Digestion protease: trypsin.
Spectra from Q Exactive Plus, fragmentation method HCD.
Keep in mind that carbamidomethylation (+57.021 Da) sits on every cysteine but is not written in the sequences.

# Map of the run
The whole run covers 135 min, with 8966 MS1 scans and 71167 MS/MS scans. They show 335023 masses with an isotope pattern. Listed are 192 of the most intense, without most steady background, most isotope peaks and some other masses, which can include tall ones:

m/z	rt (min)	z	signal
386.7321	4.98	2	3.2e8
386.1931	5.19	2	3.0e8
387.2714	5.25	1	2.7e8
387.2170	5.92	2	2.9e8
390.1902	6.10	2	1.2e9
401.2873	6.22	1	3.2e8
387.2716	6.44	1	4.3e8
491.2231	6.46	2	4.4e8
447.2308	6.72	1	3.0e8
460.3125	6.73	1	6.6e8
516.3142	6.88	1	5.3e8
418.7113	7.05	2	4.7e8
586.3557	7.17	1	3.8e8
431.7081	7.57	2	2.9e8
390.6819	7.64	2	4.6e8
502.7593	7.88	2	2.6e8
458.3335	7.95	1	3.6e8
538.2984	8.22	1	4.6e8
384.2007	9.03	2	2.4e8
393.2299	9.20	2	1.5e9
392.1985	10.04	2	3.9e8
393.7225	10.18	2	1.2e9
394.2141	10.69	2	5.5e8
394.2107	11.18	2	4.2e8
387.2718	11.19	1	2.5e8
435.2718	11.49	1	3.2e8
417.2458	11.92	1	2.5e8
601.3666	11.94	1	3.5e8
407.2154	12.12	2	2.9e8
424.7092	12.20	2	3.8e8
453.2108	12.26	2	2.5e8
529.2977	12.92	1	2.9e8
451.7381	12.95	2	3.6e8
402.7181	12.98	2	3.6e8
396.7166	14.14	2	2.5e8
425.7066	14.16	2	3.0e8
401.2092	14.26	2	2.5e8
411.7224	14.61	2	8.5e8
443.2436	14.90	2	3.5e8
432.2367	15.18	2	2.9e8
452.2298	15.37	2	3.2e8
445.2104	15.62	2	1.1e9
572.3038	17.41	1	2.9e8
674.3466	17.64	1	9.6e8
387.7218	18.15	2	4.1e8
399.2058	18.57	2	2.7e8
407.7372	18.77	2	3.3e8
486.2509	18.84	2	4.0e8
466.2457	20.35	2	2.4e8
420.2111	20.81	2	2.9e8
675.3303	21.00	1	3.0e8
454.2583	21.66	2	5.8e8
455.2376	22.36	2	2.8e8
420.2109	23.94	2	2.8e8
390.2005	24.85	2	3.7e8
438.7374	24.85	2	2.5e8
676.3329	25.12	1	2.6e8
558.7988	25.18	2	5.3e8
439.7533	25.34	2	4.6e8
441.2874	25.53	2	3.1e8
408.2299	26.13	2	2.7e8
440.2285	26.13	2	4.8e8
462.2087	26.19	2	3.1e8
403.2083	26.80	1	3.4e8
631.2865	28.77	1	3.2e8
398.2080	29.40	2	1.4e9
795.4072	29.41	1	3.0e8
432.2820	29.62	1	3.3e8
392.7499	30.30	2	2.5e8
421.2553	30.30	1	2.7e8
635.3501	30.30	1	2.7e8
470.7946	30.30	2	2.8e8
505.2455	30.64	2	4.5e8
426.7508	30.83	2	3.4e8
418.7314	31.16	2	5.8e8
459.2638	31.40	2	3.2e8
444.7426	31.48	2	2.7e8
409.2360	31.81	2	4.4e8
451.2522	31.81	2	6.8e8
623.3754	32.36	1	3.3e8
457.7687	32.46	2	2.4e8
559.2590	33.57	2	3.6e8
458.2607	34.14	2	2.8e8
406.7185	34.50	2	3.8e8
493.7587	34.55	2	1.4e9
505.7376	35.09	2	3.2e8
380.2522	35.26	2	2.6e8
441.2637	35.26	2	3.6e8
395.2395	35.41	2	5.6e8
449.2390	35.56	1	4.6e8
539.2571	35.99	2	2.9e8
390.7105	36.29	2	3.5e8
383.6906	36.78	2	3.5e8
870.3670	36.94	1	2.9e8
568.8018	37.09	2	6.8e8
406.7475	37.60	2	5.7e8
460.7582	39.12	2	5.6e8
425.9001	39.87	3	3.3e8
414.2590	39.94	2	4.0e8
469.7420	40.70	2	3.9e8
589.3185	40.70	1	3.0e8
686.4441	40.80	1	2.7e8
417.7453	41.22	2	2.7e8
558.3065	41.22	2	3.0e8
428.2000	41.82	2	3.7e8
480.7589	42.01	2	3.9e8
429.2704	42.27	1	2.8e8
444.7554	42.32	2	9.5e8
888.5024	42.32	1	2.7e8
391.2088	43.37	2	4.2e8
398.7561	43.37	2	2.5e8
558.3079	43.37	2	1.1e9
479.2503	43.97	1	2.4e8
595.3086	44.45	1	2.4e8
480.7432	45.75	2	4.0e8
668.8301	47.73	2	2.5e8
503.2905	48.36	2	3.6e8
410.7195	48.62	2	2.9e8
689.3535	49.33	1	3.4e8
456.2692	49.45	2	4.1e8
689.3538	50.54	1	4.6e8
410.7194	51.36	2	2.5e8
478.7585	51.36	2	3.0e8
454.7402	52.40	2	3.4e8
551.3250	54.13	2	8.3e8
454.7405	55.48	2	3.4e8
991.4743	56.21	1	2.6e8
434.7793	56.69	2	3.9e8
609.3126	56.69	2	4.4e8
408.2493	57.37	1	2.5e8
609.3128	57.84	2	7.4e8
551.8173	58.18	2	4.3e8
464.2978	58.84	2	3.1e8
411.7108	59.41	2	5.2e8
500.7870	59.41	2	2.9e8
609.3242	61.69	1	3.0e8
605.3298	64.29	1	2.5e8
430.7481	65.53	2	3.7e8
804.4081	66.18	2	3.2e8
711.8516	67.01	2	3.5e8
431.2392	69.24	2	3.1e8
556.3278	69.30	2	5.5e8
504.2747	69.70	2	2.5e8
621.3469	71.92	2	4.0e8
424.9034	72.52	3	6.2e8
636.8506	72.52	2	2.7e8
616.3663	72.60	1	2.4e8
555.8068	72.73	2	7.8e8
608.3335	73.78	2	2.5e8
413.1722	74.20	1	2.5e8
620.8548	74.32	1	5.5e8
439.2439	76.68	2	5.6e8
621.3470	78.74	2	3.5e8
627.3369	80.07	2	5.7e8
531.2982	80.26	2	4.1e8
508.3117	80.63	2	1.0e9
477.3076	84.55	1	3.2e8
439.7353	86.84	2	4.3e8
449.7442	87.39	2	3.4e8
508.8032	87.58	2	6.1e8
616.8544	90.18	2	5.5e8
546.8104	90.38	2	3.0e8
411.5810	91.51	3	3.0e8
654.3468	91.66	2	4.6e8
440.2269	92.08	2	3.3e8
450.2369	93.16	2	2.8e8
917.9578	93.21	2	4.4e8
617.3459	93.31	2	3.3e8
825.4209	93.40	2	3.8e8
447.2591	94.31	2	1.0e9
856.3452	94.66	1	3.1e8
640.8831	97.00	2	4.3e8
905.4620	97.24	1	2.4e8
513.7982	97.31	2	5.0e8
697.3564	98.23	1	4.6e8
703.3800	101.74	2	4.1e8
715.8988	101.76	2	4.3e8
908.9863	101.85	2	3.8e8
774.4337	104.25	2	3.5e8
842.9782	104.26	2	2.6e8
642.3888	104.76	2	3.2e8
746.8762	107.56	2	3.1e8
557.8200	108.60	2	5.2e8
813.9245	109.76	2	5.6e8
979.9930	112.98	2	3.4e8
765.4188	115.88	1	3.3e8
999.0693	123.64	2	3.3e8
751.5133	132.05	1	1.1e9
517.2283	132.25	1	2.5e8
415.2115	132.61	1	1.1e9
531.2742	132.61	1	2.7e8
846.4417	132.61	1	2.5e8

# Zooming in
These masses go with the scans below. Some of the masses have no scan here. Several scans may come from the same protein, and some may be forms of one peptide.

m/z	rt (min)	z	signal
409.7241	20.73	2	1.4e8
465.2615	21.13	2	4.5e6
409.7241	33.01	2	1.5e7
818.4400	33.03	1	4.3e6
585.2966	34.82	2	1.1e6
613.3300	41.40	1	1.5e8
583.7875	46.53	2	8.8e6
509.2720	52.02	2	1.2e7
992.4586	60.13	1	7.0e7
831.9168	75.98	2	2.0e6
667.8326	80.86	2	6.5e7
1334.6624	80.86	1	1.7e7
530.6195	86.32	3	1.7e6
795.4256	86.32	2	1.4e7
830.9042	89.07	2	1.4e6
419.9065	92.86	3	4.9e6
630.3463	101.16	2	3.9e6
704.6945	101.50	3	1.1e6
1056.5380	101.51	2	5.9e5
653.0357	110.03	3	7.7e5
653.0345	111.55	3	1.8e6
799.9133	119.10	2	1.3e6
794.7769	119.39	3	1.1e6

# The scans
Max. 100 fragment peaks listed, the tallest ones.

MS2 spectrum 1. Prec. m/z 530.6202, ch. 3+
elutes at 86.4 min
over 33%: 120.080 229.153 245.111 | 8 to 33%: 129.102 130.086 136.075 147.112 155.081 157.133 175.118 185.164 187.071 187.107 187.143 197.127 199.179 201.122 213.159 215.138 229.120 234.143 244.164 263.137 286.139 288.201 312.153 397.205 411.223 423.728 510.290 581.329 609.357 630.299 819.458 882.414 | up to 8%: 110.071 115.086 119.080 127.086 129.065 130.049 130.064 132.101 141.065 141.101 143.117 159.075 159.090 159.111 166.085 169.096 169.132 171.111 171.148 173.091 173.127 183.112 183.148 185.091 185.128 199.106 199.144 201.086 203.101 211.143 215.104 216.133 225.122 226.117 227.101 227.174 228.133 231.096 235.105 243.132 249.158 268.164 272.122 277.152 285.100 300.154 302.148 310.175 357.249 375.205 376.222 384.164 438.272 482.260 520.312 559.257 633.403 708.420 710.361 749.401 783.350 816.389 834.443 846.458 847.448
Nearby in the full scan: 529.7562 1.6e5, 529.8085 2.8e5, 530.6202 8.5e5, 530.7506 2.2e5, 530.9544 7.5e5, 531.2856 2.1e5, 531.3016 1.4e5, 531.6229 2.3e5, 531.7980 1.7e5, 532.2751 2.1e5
ID: VPVDVAEGDVVIYSK
Estimated confidence: almost certain, 99%
Could also be: -
Explained peaks:
| m/z | ion |
|---|---|
| 129.10 | y1-H2O |
| 130.09 | y1-NH3 |
| 136.08 | imm Y |
| 147.11 | y1 |
| 169.13 | a2 |
| 197.13 | b2 |
| 199.11 | y3(2+) |
| 216.13 | y2-H2O |
| 234.14 | y2 |
| 272.12 | int. GDV |
| 286.14 | int. DVA |
| 300.15 | int. VAE |
| 312.15 | int. PVD |
| 376.22 | int. VIY |
| 397.21 | y3 |
| 411.22 | b4 |
| 482.26 | int. PVDVA |
| 510.29 | b5 |
| 581.33 | b6 |
| 609.36 | y5 |
| 708.42 | y6 |
| 710.36 | b7 |
| 882.41 | b9 |

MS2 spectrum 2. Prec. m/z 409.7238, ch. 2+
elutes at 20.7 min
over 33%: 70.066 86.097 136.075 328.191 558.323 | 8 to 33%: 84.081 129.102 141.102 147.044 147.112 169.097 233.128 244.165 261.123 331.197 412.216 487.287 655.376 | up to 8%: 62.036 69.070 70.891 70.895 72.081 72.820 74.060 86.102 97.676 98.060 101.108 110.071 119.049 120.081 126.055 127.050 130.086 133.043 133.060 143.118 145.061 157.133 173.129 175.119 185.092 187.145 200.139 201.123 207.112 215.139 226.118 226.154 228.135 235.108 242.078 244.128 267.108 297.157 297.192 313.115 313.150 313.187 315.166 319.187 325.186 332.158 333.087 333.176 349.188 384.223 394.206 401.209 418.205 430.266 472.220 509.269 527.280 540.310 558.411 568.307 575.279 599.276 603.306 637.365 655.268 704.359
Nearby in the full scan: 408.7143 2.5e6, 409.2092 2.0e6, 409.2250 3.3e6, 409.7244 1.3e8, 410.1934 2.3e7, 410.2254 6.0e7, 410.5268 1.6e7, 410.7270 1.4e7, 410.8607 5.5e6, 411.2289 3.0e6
ID: unknown

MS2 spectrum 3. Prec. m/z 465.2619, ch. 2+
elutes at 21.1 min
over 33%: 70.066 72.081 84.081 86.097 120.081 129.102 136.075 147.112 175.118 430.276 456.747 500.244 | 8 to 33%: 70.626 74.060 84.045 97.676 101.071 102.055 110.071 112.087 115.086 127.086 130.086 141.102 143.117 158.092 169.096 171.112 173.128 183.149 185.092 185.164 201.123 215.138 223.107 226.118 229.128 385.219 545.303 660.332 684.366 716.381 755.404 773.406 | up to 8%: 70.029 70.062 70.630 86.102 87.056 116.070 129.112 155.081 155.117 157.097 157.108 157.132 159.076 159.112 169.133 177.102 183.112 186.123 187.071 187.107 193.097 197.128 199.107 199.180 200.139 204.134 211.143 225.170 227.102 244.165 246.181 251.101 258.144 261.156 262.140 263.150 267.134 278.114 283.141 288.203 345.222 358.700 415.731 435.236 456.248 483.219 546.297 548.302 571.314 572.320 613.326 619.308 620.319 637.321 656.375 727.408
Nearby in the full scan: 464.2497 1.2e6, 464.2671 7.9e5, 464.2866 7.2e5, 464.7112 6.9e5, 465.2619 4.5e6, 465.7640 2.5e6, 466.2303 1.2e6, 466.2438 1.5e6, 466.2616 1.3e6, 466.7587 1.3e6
ID: RIN[Deamidated]DLAAR
Estimated confidence: almost certain, 99%
Could also be: -
Explained peaks:
| m/z | ion |
|---|---|
| 86.10 | imm L/I |
| 112.09 | imm R-NH3 |
| 129.11 | a1 |
| 157.11 | y1-H2O |
| 158.09 | y1-NH3 |
| 175.12 | y1 |
| 229.13 | y2-NH3 |
| 385.22 | b3 |
| 430.28 | y4 |
| 456.75 | precursor-NH3(2+) |
| 483.22 | b4-NH3 |
| 500.24 | b4 |
| 545.30 | y5 |
| 613.33 | b5 |
| 656.38 | a6 |
| 660.33 | y6 |
| 684.37 | b6 |
| 727.41 | a7 |
| 755.40 | b7 |
| 773.41 | y7 |

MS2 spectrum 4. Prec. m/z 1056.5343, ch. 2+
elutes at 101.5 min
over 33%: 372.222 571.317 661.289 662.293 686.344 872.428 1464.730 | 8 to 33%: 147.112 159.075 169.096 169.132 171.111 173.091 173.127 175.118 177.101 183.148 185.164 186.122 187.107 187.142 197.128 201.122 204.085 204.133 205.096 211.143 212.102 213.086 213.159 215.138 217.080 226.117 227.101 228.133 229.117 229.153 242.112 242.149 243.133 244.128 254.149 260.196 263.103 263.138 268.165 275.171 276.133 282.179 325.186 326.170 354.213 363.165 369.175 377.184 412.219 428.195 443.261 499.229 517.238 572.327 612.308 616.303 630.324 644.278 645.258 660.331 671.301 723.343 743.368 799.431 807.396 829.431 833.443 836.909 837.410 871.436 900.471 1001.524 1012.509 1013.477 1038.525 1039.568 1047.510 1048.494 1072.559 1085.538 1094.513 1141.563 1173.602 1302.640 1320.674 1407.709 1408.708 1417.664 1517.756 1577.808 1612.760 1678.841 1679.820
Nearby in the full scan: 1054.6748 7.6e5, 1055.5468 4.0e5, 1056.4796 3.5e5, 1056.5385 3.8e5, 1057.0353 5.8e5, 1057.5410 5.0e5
ID: GFASATLGSFTATTLN[Deamidated]GAAPAGK
Estimated confidence: almost certain, 99%
Could also be: -
Explained peaks:
| m/z | ion |
|---|---|
| 147.11 | y1 |
| 177.10 | a2 |
| 186.12 | y2-H2O |
| 187.11 | y2-NH3 |
| 204.13 | y2 |
| 205.10 | b2 |
| 226.12 | int. PAG |
| 275.17 | y3 |
| 276.13 | b3 |
| 354.21 | y4-H2O |
| 363.17 | b4 |
| 372.22 | y4 |
| 443.26 | y5 |
| 517.24 | b6-H2O |
| 571.32 | y7 |
| 630.32 | b7-H2O |
| 686.34 | y8 |
| 799.43 | y9 |
| 900.47 | y10 |
| 1001.52 | y11 |
| 1072.56 | y12 |
| 1173.60 | y13 |
| 1320.67 | y14 |
| 1407.71 | y15 |
| 1408.71 | b15-H2O |
| 1464.73 | y16 |
| 1577.81 | y17 |
| 1678.84 | y18 |

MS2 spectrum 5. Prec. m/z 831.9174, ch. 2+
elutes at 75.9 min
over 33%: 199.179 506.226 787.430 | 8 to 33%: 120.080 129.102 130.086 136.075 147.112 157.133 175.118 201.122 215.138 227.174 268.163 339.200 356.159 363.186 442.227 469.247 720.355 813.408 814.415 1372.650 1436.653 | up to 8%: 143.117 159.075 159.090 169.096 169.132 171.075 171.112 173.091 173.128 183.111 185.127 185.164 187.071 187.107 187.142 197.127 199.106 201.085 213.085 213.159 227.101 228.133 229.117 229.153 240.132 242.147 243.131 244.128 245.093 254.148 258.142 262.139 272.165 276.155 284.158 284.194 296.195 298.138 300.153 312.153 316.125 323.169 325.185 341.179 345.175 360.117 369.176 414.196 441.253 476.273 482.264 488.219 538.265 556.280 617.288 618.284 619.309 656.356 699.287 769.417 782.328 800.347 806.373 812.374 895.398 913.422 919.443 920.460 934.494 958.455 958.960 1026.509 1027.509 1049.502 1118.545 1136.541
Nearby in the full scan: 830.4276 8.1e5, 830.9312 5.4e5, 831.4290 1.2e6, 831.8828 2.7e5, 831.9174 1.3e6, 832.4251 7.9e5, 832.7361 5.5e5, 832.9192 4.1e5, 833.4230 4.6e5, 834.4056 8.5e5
ID: LIGGGESDTITIPM[Oxidation]DK
Estimated confidence: almost certain, 99%
Could also be: -
Explained peaks:
| m/z | ion |
|---|---|
| 129.10 | y1-H2O |
| 130.09 | y1-NH3 |
| 147.11 | y1 |
| 199.18 | a2 |
| 227.17 | b2 |
| 228.13 | int. IGG |
| 244.13 | y2-H2O |
| 262.14 | y2 |
| 284.19 | b3 |
| 345.18 | y3-CH4SO |
| 442.23 | y4-CH4SO |
| 488.22 | y4-H2O |
| 506.23 | y4 |
| 619.31 | y5 |
| 656.36 | y6-CH4SO |
| 720.36 | y6 |
| 812.37 | b9-H2O |
| 934.49 | y8 |
| 1026.51 | b11-H2O |
| 1118.55 | y10-H2O |
| 1136.54 | y10 |
| 1372.65 | y14-CH4SO |
| 1436.65 | y14 |

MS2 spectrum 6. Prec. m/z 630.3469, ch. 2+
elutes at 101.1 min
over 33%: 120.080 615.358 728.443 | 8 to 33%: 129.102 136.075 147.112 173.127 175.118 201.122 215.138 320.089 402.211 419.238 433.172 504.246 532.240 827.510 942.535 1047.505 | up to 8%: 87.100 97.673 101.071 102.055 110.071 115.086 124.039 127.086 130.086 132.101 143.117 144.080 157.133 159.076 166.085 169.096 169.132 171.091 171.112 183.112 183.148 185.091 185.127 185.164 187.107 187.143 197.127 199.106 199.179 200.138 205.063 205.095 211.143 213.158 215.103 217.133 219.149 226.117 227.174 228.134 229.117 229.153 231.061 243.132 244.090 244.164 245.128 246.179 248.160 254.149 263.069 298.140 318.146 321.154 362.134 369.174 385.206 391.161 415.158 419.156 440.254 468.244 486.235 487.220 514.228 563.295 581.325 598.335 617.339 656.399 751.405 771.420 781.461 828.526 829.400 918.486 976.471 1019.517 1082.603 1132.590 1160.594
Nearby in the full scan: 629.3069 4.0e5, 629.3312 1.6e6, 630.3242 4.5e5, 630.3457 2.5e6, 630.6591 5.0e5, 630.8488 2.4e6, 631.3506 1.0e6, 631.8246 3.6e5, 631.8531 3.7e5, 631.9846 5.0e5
ID: LGM[Oxidation]N[Deamidated]VIPVPFR
Estimated confidence: almost certain, 99%
Could also be: -
Explained peaks:
| m/z | ion |
|---|---|
| 120.08 | imm F |
| 143.12 | a2 |
| 169.13 | int. PV-CO |
| 171.11 | b2 |
| 175.12 | y1 |
| 183.15 | int. IP-CO |
| 185.16 | int. VI-CO |
| 187.11 | int. N[Deamidated]V-CO |
| 197.13 | int. PV |
| 205.06 | int. GM[Oxidation] |
| 211.14 | int. IP |
| 213.16 | int. VI |
| 215.10 | int. N[Deamidated]V |
| 217.13 | int. PF-CO |
| 245.13 | int. PF |
| 254.15 | b3-CH4SO |
| 263.07 | int. M[Oxidation]N[Deamidated] |
| 318.15 | b3 |
| 320.09 | int. GM[Oxidation]N[Deamidated] |
| 362.13 | int. M[Oxidation]N[Deamidated]V |
| 369.17 | b4-CH4SO |
| 402.21 | y3-NH3 |
| 415.16 | b4-H2O |
| 419.16 | int. GM[Oxidation]N[Deamidated]V |
| 419.24 | y3 |
| 433.17 | b4 |
| 468.24 | b5-CH4SO |
| 504.25 | a5 |
| 514.23 | b5-H2O |
| 532.24 | b5 |
| 581.33 | b6-CH4SO |
| 598.34 | y5-NH3 |
| 615.36 | y5 |
| 728.44 | y6 |
| 827.51 | y7 |
| 942.54 | y8 |

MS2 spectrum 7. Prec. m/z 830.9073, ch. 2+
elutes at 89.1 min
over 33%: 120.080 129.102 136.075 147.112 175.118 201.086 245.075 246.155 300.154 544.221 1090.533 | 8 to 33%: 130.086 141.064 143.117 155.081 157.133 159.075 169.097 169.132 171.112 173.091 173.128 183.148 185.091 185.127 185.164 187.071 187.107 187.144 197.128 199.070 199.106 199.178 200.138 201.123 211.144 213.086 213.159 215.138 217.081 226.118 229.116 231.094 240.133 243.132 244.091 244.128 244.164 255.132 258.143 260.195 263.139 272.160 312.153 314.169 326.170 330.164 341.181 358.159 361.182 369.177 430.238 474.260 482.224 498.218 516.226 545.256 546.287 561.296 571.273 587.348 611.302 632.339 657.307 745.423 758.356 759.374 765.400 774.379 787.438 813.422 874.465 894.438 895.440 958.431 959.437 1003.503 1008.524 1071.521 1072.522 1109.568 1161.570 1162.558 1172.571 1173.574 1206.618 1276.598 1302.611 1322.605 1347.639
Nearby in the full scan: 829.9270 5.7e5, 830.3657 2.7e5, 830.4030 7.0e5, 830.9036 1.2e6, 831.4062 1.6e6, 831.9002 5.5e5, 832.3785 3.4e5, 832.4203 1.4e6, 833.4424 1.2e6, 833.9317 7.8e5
ID: AELADASEELASLN[Deamidated]AR
Estimated confidence: almost certain, 99%
Could also be: -
Explained peaks:
| m/z | ion |
|---|---|
| 173.09 | a2 |
| 175.12 | y1 |
| 201.09 | b2 |
| 246.16 | y2 |
| 272.16 | int. LAS |
| 300.15 | int. LAD |
| 314.17 | b3 |
| 361.18 | y3 |
| 474.26 | y4 |
| 482.22 | b5-H2O |
| 561.30 | y5 |
| 571.27 | b6 |
| 632.34 | y6 |
| 745.42 | y7 |
| 874.47 | y8 |
| 1003.50 | y9 |
| 1072.52 | y10-H2O |
| 1090.53 | y10 |
| 1161.57 | y11 |
| 1276.60 | y12 |
| 1347.64 | y13 |

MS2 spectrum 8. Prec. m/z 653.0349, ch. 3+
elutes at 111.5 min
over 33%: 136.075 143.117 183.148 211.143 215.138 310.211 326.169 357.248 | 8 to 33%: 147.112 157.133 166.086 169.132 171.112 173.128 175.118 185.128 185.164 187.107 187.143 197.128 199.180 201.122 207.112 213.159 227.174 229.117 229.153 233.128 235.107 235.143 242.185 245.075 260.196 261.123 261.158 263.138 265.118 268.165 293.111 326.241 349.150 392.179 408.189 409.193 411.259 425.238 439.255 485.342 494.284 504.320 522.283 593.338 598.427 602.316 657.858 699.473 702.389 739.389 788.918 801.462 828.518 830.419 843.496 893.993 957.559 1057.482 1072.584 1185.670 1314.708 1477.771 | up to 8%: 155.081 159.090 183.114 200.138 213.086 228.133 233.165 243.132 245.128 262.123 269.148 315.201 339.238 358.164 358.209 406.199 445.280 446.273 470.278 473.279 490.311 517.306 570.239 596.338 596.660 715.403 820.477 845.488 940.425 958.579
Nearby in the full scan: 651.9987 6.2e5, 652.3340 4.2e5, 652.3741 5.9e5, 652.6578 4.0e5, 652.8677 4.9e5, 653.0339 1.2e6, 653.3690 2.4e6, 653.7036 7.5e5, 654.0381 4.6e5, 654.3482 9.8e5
ID: GIPLVYELDEETLKPLK
Estimated confidence: almost certain, 99%
Could also be: -
Explained peaks:
| m/z | ion |
|---|---|
| 136.08 | imm Y |
| 143.12 | a2 |
| 147.11 | y1 |
| 171.11 | b2 |
| 242.19 | y2-H2O |
| 260.20 | y2 |
| 268.17 | b3 |
| 310.21 | int. PLV |
| 339.24 | y3-H2O |
| 357.25 | y3 |
| 392.18 | int. VYE |
| 406.20 | int. YEL |
| 470.28 | y8-H2O(2+) |
| 485.34 | y4 |
| 593.34 | y10(2+) |
| 598.43 | y5 |
| 602.32 | int. PLVYE |
| 657.86 | y11(2+) |
| 699.47 | y6 |
| 715.40 | int. PLVYEL |
| 739.39 | y12(2+) |
| 788.92 | y13(2+) |
| 828.52 | y7 |
| 893.99 | y15(2+) |
| 957.56 | y8 |
| 1072.58 | y9 |
| 1185.67 | y10 |
| 1314.71 | y11 |
| 1477.77 | y12 |

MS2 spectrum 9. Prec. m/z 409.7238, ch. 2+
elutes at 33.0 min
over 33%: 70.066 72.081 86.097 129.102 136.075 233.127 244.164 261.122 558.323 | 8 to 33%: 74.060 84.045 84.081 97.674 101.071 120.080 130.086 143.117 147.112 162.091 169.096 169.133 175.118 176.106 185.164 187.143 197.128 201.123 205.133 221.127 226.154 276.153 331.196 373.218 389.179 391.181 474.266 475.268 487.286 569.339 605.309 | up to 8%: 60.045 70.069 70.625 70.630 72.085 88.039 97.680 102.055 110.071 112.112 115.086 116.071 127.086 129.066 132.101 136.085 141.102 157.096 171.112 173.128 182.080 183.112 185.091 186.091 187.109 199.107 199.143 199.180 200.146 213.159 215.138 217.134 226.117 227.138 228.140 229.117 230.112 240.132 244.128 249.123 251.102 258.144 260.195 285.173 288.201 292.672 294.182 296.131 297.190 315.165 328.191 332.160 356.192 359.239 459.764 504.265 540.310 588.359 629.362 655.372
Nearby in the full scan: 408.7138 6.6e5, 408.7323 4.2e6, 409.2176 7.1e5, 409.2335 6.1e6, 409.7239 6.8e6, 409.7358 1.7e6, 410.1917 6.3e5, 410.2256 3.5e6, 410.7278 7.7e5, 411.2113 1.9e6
ID: [Delta:H(2)C(2)]-YAAGVSPK
Estimated confidence: highly likely, 85%
Could also be: -
Explained peaks:
| m/z | ion |
|---|---|
| 60.05 | imm S |
| 70.07 | imm P |
| 72.08 | imm V |
| 84.08 | imm K-NH3 |
| 129.10 | y1-H2O |
| 130.09 | y1-NH3 |
| 136.08 | imm Y |
| 147.11 | y1 |
| 162.09 | a1 |
| 226.12 | int. GVS-H2O |
| 226.15 | y2-H2O |
| 227.14 | y2-NH3 |
| 233.13 | a2 |
| 244.13 | int. GVS |
| 244.16 | y2 |
| 261.12 | b2 |
| 315.17 | int. AGVS |
| 331.20 | y3 |
| 332.16 | b3 |
| 389.18 | b4 |
| 487.29 | y5 |
| 540.31 | y6-H2O |
| 558.32 | y6 |
| 629.36 | y7 |

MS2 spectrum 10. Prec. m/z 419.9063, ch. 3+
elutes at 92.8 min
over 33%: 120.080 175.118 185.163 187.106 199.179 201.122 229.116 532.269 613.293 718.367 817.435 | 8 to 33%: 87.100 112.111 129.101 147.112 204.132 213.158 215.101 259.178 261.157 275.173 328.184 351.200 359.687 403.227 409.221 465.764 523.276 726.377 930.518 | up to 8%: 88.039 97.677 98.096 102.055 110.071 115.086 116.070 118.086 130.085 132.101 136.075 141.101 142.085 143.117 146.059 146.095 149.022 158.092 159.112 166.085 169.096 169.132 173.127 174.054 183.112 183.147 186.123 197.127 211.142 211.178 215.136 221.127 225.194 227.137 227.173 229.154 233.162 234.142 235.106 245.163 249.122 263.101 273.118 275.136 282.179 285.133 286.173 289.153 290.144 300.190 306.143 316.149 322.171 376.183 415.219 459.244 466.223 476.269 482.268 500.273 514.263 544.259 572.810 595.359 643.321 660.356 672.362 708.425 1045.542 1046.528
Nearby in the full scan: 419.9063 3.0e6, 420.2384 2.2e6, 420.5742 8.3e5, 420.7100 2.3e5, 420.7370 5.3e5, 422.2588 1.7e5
ID: LVDLLTAEVER
Estimated confidence: about even, 45%
Could also be: LVDLLTEAVER (less likely, 30%)
The peaks leave doubt about the order of one residue pair.
Explained peaks for the leading candidate:
| m/z | ion |
|---|---|
| 88.04 | imm D |
| 102.06 | imm E |
| 158.09 | y1-NH3 |
| 175.12 | y1 |
| 185.16 | a2 |
| 213.16 | b2 |
| 286.17 | int. LTA |
| 300.19 | a3 |
| 328.18 | b3 |
| 403.23 | y3 |
| 409.22 | y7(2+) |
| 415.22 | int. LTAE |
| 465.76 | y8(2+) |
| 514.26 | y4-H2O |
| 523.28 | y9(2+) |
| 532.27 | y4 |
| 572.81 | y10(2+) |
| 708.43 | b7-H2O |
| 817.44 | y7 |
| 930.52 | y8 |
| 1045.54 | y9 |

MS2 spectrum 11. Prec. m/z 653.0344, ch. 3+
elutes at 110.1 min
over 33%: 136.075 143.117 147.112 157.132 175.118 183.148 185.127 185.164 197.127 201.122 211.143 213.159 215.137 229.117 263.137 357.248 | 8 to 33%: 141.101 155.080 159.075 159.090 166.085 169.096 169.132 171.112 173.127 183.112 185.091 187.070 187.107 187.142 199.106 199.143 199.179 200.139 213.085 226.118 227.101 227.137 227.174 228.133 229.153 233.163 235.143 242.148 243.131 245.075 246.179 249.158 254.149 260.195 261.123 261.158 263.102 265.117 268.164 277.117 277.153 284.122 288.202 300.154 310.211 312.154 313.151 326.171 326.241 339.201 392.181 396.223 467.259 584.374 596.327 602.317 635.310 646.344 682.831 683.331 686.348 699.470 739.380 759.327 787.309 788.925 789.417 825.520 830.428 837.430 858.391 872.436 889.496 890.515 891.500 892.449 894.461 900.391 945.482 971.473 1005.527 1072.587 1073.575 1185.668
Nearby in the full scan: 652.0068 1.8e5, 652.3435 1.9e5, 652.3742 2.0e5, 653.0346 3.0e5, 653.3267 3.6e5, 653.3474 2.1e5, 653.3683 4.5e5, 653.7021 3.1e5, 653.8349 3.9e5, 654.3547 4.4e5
The same precursor as scan 8. The peaks in common include scan 8's y1, y2, y3, y6, y9, y10, y12(2+) and y13(2+).
ID: GIPLVYELDEETLKPLK
Estimated confidence: highly likely, 95%
Could also be: -
Explained peaks:
| m/z | ion |
|---|---|
| 136.08 | imm Y |
| 143.12 | a2 |
| 147.11 | y1 |
| 171.11 | b2 |
| 260.20 | y2 |
| 268.16 | b3 |
| 357.25 | y3 |
| 596.33 | y15(3+) |
| 699.47 | y6 |
| 739.38 | y12(2+) |
| 788.93 | y13(2+) |
| 1072.59 | y9 |
| 1185.67 | y10 |

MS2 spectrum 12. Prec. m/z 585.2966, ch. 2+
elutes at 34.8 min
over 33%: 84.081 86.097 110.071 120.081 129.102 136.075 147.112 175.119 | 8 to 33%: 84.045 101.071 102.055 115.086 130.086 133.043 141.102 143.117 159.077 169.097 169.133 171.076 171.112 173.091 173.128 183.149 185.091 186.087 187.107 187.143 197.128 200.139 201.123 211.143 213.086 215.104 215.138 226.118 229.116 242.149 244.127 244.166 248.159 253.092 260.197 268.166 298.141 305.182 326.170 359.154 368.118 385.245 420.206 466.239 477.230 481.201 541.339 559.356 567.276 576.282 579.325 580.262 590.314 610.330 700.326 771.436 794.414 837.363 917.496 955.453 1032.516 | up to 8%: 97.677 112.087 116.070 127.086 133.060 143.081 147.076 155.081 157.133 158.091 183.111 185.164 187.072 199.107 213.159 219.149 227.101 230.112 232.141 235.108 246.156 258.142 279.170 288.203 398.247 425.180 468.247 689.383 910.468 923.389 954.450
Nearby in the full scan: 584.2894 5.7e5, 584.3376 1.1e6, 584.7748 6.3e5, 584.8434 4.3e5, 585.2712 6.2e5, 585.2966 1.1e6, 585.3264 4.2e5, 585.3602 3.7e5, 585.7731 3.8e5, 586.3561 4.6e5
ID: HDDLVLGN[Deamidated]GTK
Estimated confidence: almost certain, 98%
Could also be: -
Explained peaks:
| m/z | ion |
|---|---|
| 84.08 | imm K-NH3 |
| 86.10 | imm L/I |
| 110.07 | imm H |
| 129.10 | y1-H2O |
| 130.09 | y1-NH3 |
| 147.11 | y1 |
| 230.11 | y5-H2O(2+) |
| 248.16 | y2 |
| 253.09 | b2 |
| 305.18 | y3 |
| 368.12 | b3 |
| 420.21 | y4 |
| 477.23 | y5 |
| 481.20 | b4 |
| 576.28 | precursor-H2O(2+) |
| 580.26 | b5 |
| 590.31 | y6 |
| 689.38 | y7 |
| 917.50 | y9 |
| 1032.52 | y10 |

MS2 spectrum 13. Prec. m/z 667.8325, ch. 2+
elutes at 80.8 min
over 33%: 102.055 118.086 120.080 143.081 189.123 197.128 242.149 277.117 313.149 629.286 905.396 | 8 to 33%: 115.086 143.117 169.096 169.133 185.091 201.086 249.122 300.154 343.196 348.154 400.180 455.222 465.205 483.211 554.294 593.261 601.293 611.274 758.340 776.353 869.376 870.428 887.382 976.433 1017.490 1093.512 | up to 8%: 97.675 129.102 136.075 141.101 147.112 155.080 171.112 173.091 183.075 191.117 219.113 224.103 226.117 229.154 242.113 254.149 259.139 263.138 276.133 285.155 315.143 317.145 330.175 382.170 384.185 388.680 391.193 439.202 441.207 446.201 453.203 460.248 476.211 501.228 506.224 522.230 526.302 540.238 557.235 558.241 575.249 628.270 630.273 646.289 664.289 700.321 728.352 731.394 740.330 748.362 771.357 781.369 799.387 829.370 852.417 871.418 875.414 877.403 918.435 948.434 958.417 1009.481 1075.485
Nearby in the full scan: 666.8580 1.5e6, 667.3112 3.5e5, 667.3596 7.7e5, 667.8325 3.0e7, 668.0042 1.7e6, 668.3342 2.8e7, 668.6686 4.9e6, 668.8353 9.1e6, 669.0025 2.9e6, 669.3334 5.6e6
ID: AAVPSGASTGAFEAV
Estimated confidence: almost certain, 99%
Could also be: -
Explained peaks:
| m/z | ion |
|---|---|
| 102.06 | imm E |
| 115.09 | a2 |
| 118.09 | y1 |
| 120.08 | imm F |
| 143.08 | b2 |
| 171.11 | y2-H2O |
| 189.12 | y2 |
| 224.10 | int. PSG-H2O |
| 242.11 | int. PSG |
| 242.15 | b3 |
| 276.13 | int. GAF |
| 300.15 | y3-H2O |
| 313.15 | int. PSGA |
| 317.15 | int. GAST |
| 348.15 | int. AFE |
| 400.18 | int. PSGAS |
| 501.23 | int. PSGAST |
| 554.29 | b7 |
| 781.37 | y8 |
| 799.39 | b10 |
| 870.43 | b11 |
| 1017.49 | b12 |
| 1093.51 | y12 |

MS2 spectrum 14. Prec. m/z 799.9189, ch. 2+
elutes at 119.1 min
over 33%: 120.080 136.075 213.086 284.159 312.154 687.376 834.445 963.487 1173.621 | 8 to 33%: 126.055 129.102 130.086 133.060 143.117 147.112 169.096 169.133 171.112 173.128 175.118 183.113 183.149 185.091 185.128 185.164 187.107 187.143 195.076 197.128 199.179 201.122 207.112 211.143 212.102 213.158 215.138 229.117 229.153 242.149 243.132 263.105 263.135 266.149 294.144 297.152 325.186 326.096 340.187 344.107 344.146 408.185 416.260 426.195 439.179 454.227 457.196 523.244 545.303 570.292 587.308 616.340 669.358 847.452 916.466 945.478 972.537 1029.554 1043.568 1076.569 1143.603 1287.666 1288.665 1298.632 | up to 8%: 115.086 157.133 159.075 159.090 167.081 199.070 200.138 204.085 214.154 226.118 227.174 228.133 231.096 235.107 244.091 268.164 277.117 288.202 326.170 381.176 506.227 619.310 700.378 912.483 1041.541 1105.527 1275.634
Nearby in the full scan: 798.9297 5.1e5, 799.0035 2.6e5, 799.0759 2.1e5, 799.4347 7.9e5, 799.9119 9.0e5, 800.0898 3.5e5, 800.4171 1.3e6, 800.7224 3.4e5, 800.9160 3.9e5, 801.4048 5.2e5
ID: [Delta:H(2)C(2)]-EGVNPLEFAAEQLR
Estimated confidence: more likely than not, 80%
Could also be: -
Explained peaks:
| m/z | ion |
|---|---|
| 120.08 | imm F |
| 175.12 | y1 |
| 183.15 | int. PL-CO |
| 185.09 | a2 |
| 195.08 | b2-H2O |
| 211.14 | int. PL |
| 212.10 | int. NP |
| 213.09 | b2 |
| 214.15 | int. QL-CO |
| 215.14 | int. LE-CO |
| 242.15 | int. QL |
| 243.13 | int. LE |
| 277.12 | int. EF |
| 284.16 | a3 |
| 288.20 | y2 |
| 294.14 | b3-H2O |
| 312.15 | b3 |
| 325.19 | int. NPL |
| 340.19 | int. PLE |
| 408.19 | b4-H2O |
| 416.26 | y3 |
| 426.20 | b4 |
| 454.23 | int. NPLE |
| 506.23 | b5-NH3 |
| 523.24 | b5 |
| 545.30 | y4 |
| 616.34 | y5 |
| 619.31 | b6-NH3 |
| 687.38 | y6 |
| 834.45 | y7 |
| 945.48 | y8-H2O |
| 963.49 | y8 |
| 1076.57 | y9 |
| 1173.62 | y10 |
| 1287.67 | y11 |
| 1288.67 | y11 13C |

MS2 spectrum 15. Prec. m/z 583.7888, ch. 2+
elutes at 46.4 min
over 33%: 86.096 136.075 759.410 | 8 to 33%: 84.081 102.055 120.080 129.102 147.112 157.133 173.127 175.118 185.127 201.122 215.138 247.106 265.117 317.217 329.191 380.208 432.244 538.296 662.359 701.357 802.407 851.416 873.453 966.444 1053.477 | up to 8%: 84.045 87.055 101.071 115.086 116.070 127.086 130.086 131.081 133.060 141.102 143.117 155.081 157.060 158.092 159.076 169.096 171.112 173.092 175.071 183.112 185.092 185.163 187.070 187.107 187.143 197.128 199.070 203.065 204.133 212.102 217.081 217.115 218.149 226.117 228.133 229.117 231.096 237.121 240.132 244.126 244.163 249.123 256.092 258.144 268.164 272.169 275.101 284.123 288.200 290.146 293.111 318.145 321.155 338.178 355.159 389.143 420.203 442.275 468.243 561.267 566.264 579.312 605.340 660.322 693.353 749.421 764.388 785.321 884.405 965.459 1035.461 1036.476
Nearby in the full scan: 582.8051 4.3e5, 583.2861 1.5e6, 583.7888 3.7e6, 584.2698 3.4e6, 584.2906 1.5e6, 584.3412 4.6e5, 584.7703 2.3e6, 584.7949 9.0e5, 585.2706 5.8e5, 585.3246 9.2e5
ID: EYNPGYIGPR isolated at M+1
Estimated confidence: almost certain, 99%
Could also be: -
Explained peaks:
| m/z | ion |
|---|---|
| 84.05 | imm E-H2O |
| 86.10 | imm L/I |
| 87.06 | imm N |
| 102.06 | a1 |
| 136.08 | imm Y |
| 158.09 | y1-NH3 |
| 175.12 | y1 |
| 265.12 | a2 |
| 268.16 | int. IGP |
| 272.17 | y2 |
| 275.10 | b2-H2O |
| 293.11 | b2 |
| 318.15 | int. PGY |
| 329.19 | y3 |
| 380.21 | y7(2+) |
| 389.14 | b3-H2O |
| 442.28 | y4 |
| 605.34 | y5 |
| 662.36 | y6 |
| 759.41 | y7 |
| 873.45 | y8 |

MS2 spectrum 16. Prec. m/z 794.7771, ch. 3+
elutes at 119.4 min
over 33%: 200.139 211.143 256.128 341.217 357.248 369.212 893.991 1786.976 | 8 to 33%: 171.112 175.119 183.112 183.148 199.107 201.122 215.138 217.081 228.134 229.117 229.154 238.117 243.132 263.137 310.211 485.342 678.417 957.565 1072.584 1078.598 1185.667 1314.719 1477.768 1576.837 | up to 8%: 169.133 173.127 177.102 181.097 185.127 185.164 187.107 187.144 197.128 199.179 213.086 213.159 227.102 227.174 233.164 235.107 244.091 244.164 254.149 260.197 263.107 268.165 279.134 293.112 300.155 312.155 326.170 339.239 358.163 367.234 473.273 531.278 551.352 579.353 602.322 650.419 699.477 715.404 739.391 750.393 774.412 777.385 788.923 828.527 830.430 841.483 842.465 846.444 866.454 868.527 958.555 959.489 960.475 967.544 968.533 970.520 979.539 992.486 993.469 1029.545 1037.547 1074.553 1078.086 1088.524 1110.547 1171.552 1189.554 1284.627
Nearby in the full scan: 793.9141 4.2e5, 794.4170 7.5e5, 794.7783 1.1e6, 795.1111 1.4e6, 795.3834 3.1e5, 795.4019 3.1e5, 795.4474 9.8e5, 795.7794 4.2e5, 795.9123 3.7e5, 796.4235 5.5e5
Compared with scan 8, the neutral mass is about 425.23 Da heavier. Recurring here: scan 8's y8, y9, y10, y11, y12, y12(2+), y13(2+) and y15(2+).
ID: NIPTGIPLVYELDEETLKPLK
Estimated confidence: almost certain, 99%
Could also be: -
Explained peaks:
| m/z | ion |
|---|---|
| 200.14 | a2 |
| 228.13 | b2 |
| 238.12 | int. PTG-H2O |
| 256.13 | int. PTG |
| 260.20 | y2 |
| 268.17 | int. GIP |
| 310.21 | int. PLV |
| 339.24 | y3-H2O |
| 357.25 | y3 |
| 369.21 | int. IPTG |
| 473.27 | int. PLVY |
| 485.34 | y4 |
| 699.48 | y6 |
| 715.40 | int. PLVYEL |
| 739.39 | y12(2+) |
| 788.92 | y13(2+) |
| 893.99 | y15(2+) |
| 957.57 | y8 |
| 1072.58 | y9 |
| 1078.09 | y19(2+) |
| 1185.67 | y10 |
| 1314.72 | y11 |
| 1477.77 | y12 |
| 1576.84 | y13 |
| 1786.98 | y15 |

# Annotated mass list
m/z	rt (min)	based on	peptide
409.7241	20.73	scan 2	unassigned
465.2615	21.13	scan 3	RIN[Deamidated]DLAAR
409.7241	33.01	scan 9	[Delta:H(2)C(2)]-YAAGVSPK
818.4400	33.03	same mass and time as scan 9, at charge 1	[Delta:H(2)C(2)]-YAAGVSPK
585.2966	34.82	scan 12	HDDLVLGN[Deamidated]GTK
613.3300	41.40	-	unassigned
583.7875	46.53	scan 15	EYNPGYIGPR isolated at M+1
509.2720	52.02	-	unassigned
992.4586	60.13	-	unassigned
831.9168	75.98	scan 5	LIGGGESDTITIPM[Oxidation]DK
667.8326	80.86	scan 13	AAVPSGASTGAFEAV
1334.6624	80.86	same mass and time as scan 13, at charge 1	AAVPSGASTGAFEAV
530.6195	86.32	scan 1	VPVDVAEGDVVIYSK
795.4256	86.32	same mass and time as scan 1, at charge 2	VPVDVAEGDVVIYSK
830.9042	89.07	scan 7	AELADASEELASLN[Deamidated]AR
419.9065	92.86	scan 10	LVDLLTAEVER (only a guess)
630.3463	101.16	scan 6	LGM[Oxidation]N[Deamidated]VIPVPFR
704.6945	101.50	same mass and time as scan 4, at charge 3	GFASATLGSFTATTLN[Deamidated]GAAPAGK
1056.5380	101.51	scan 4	GFASATLGSFTATTLN[Deamidated]GAAPAGK
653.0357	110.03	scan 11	GIPLVYELDEETLKPLK
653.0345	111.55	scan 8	GIPLVYELDEETLKPLK
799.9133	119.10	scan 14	[Delta:H(2)C(2)]-EGVNPLEFAAEQLR (uncertain)
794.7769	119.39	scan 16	NIPTGIPLVYELDEETLKPLK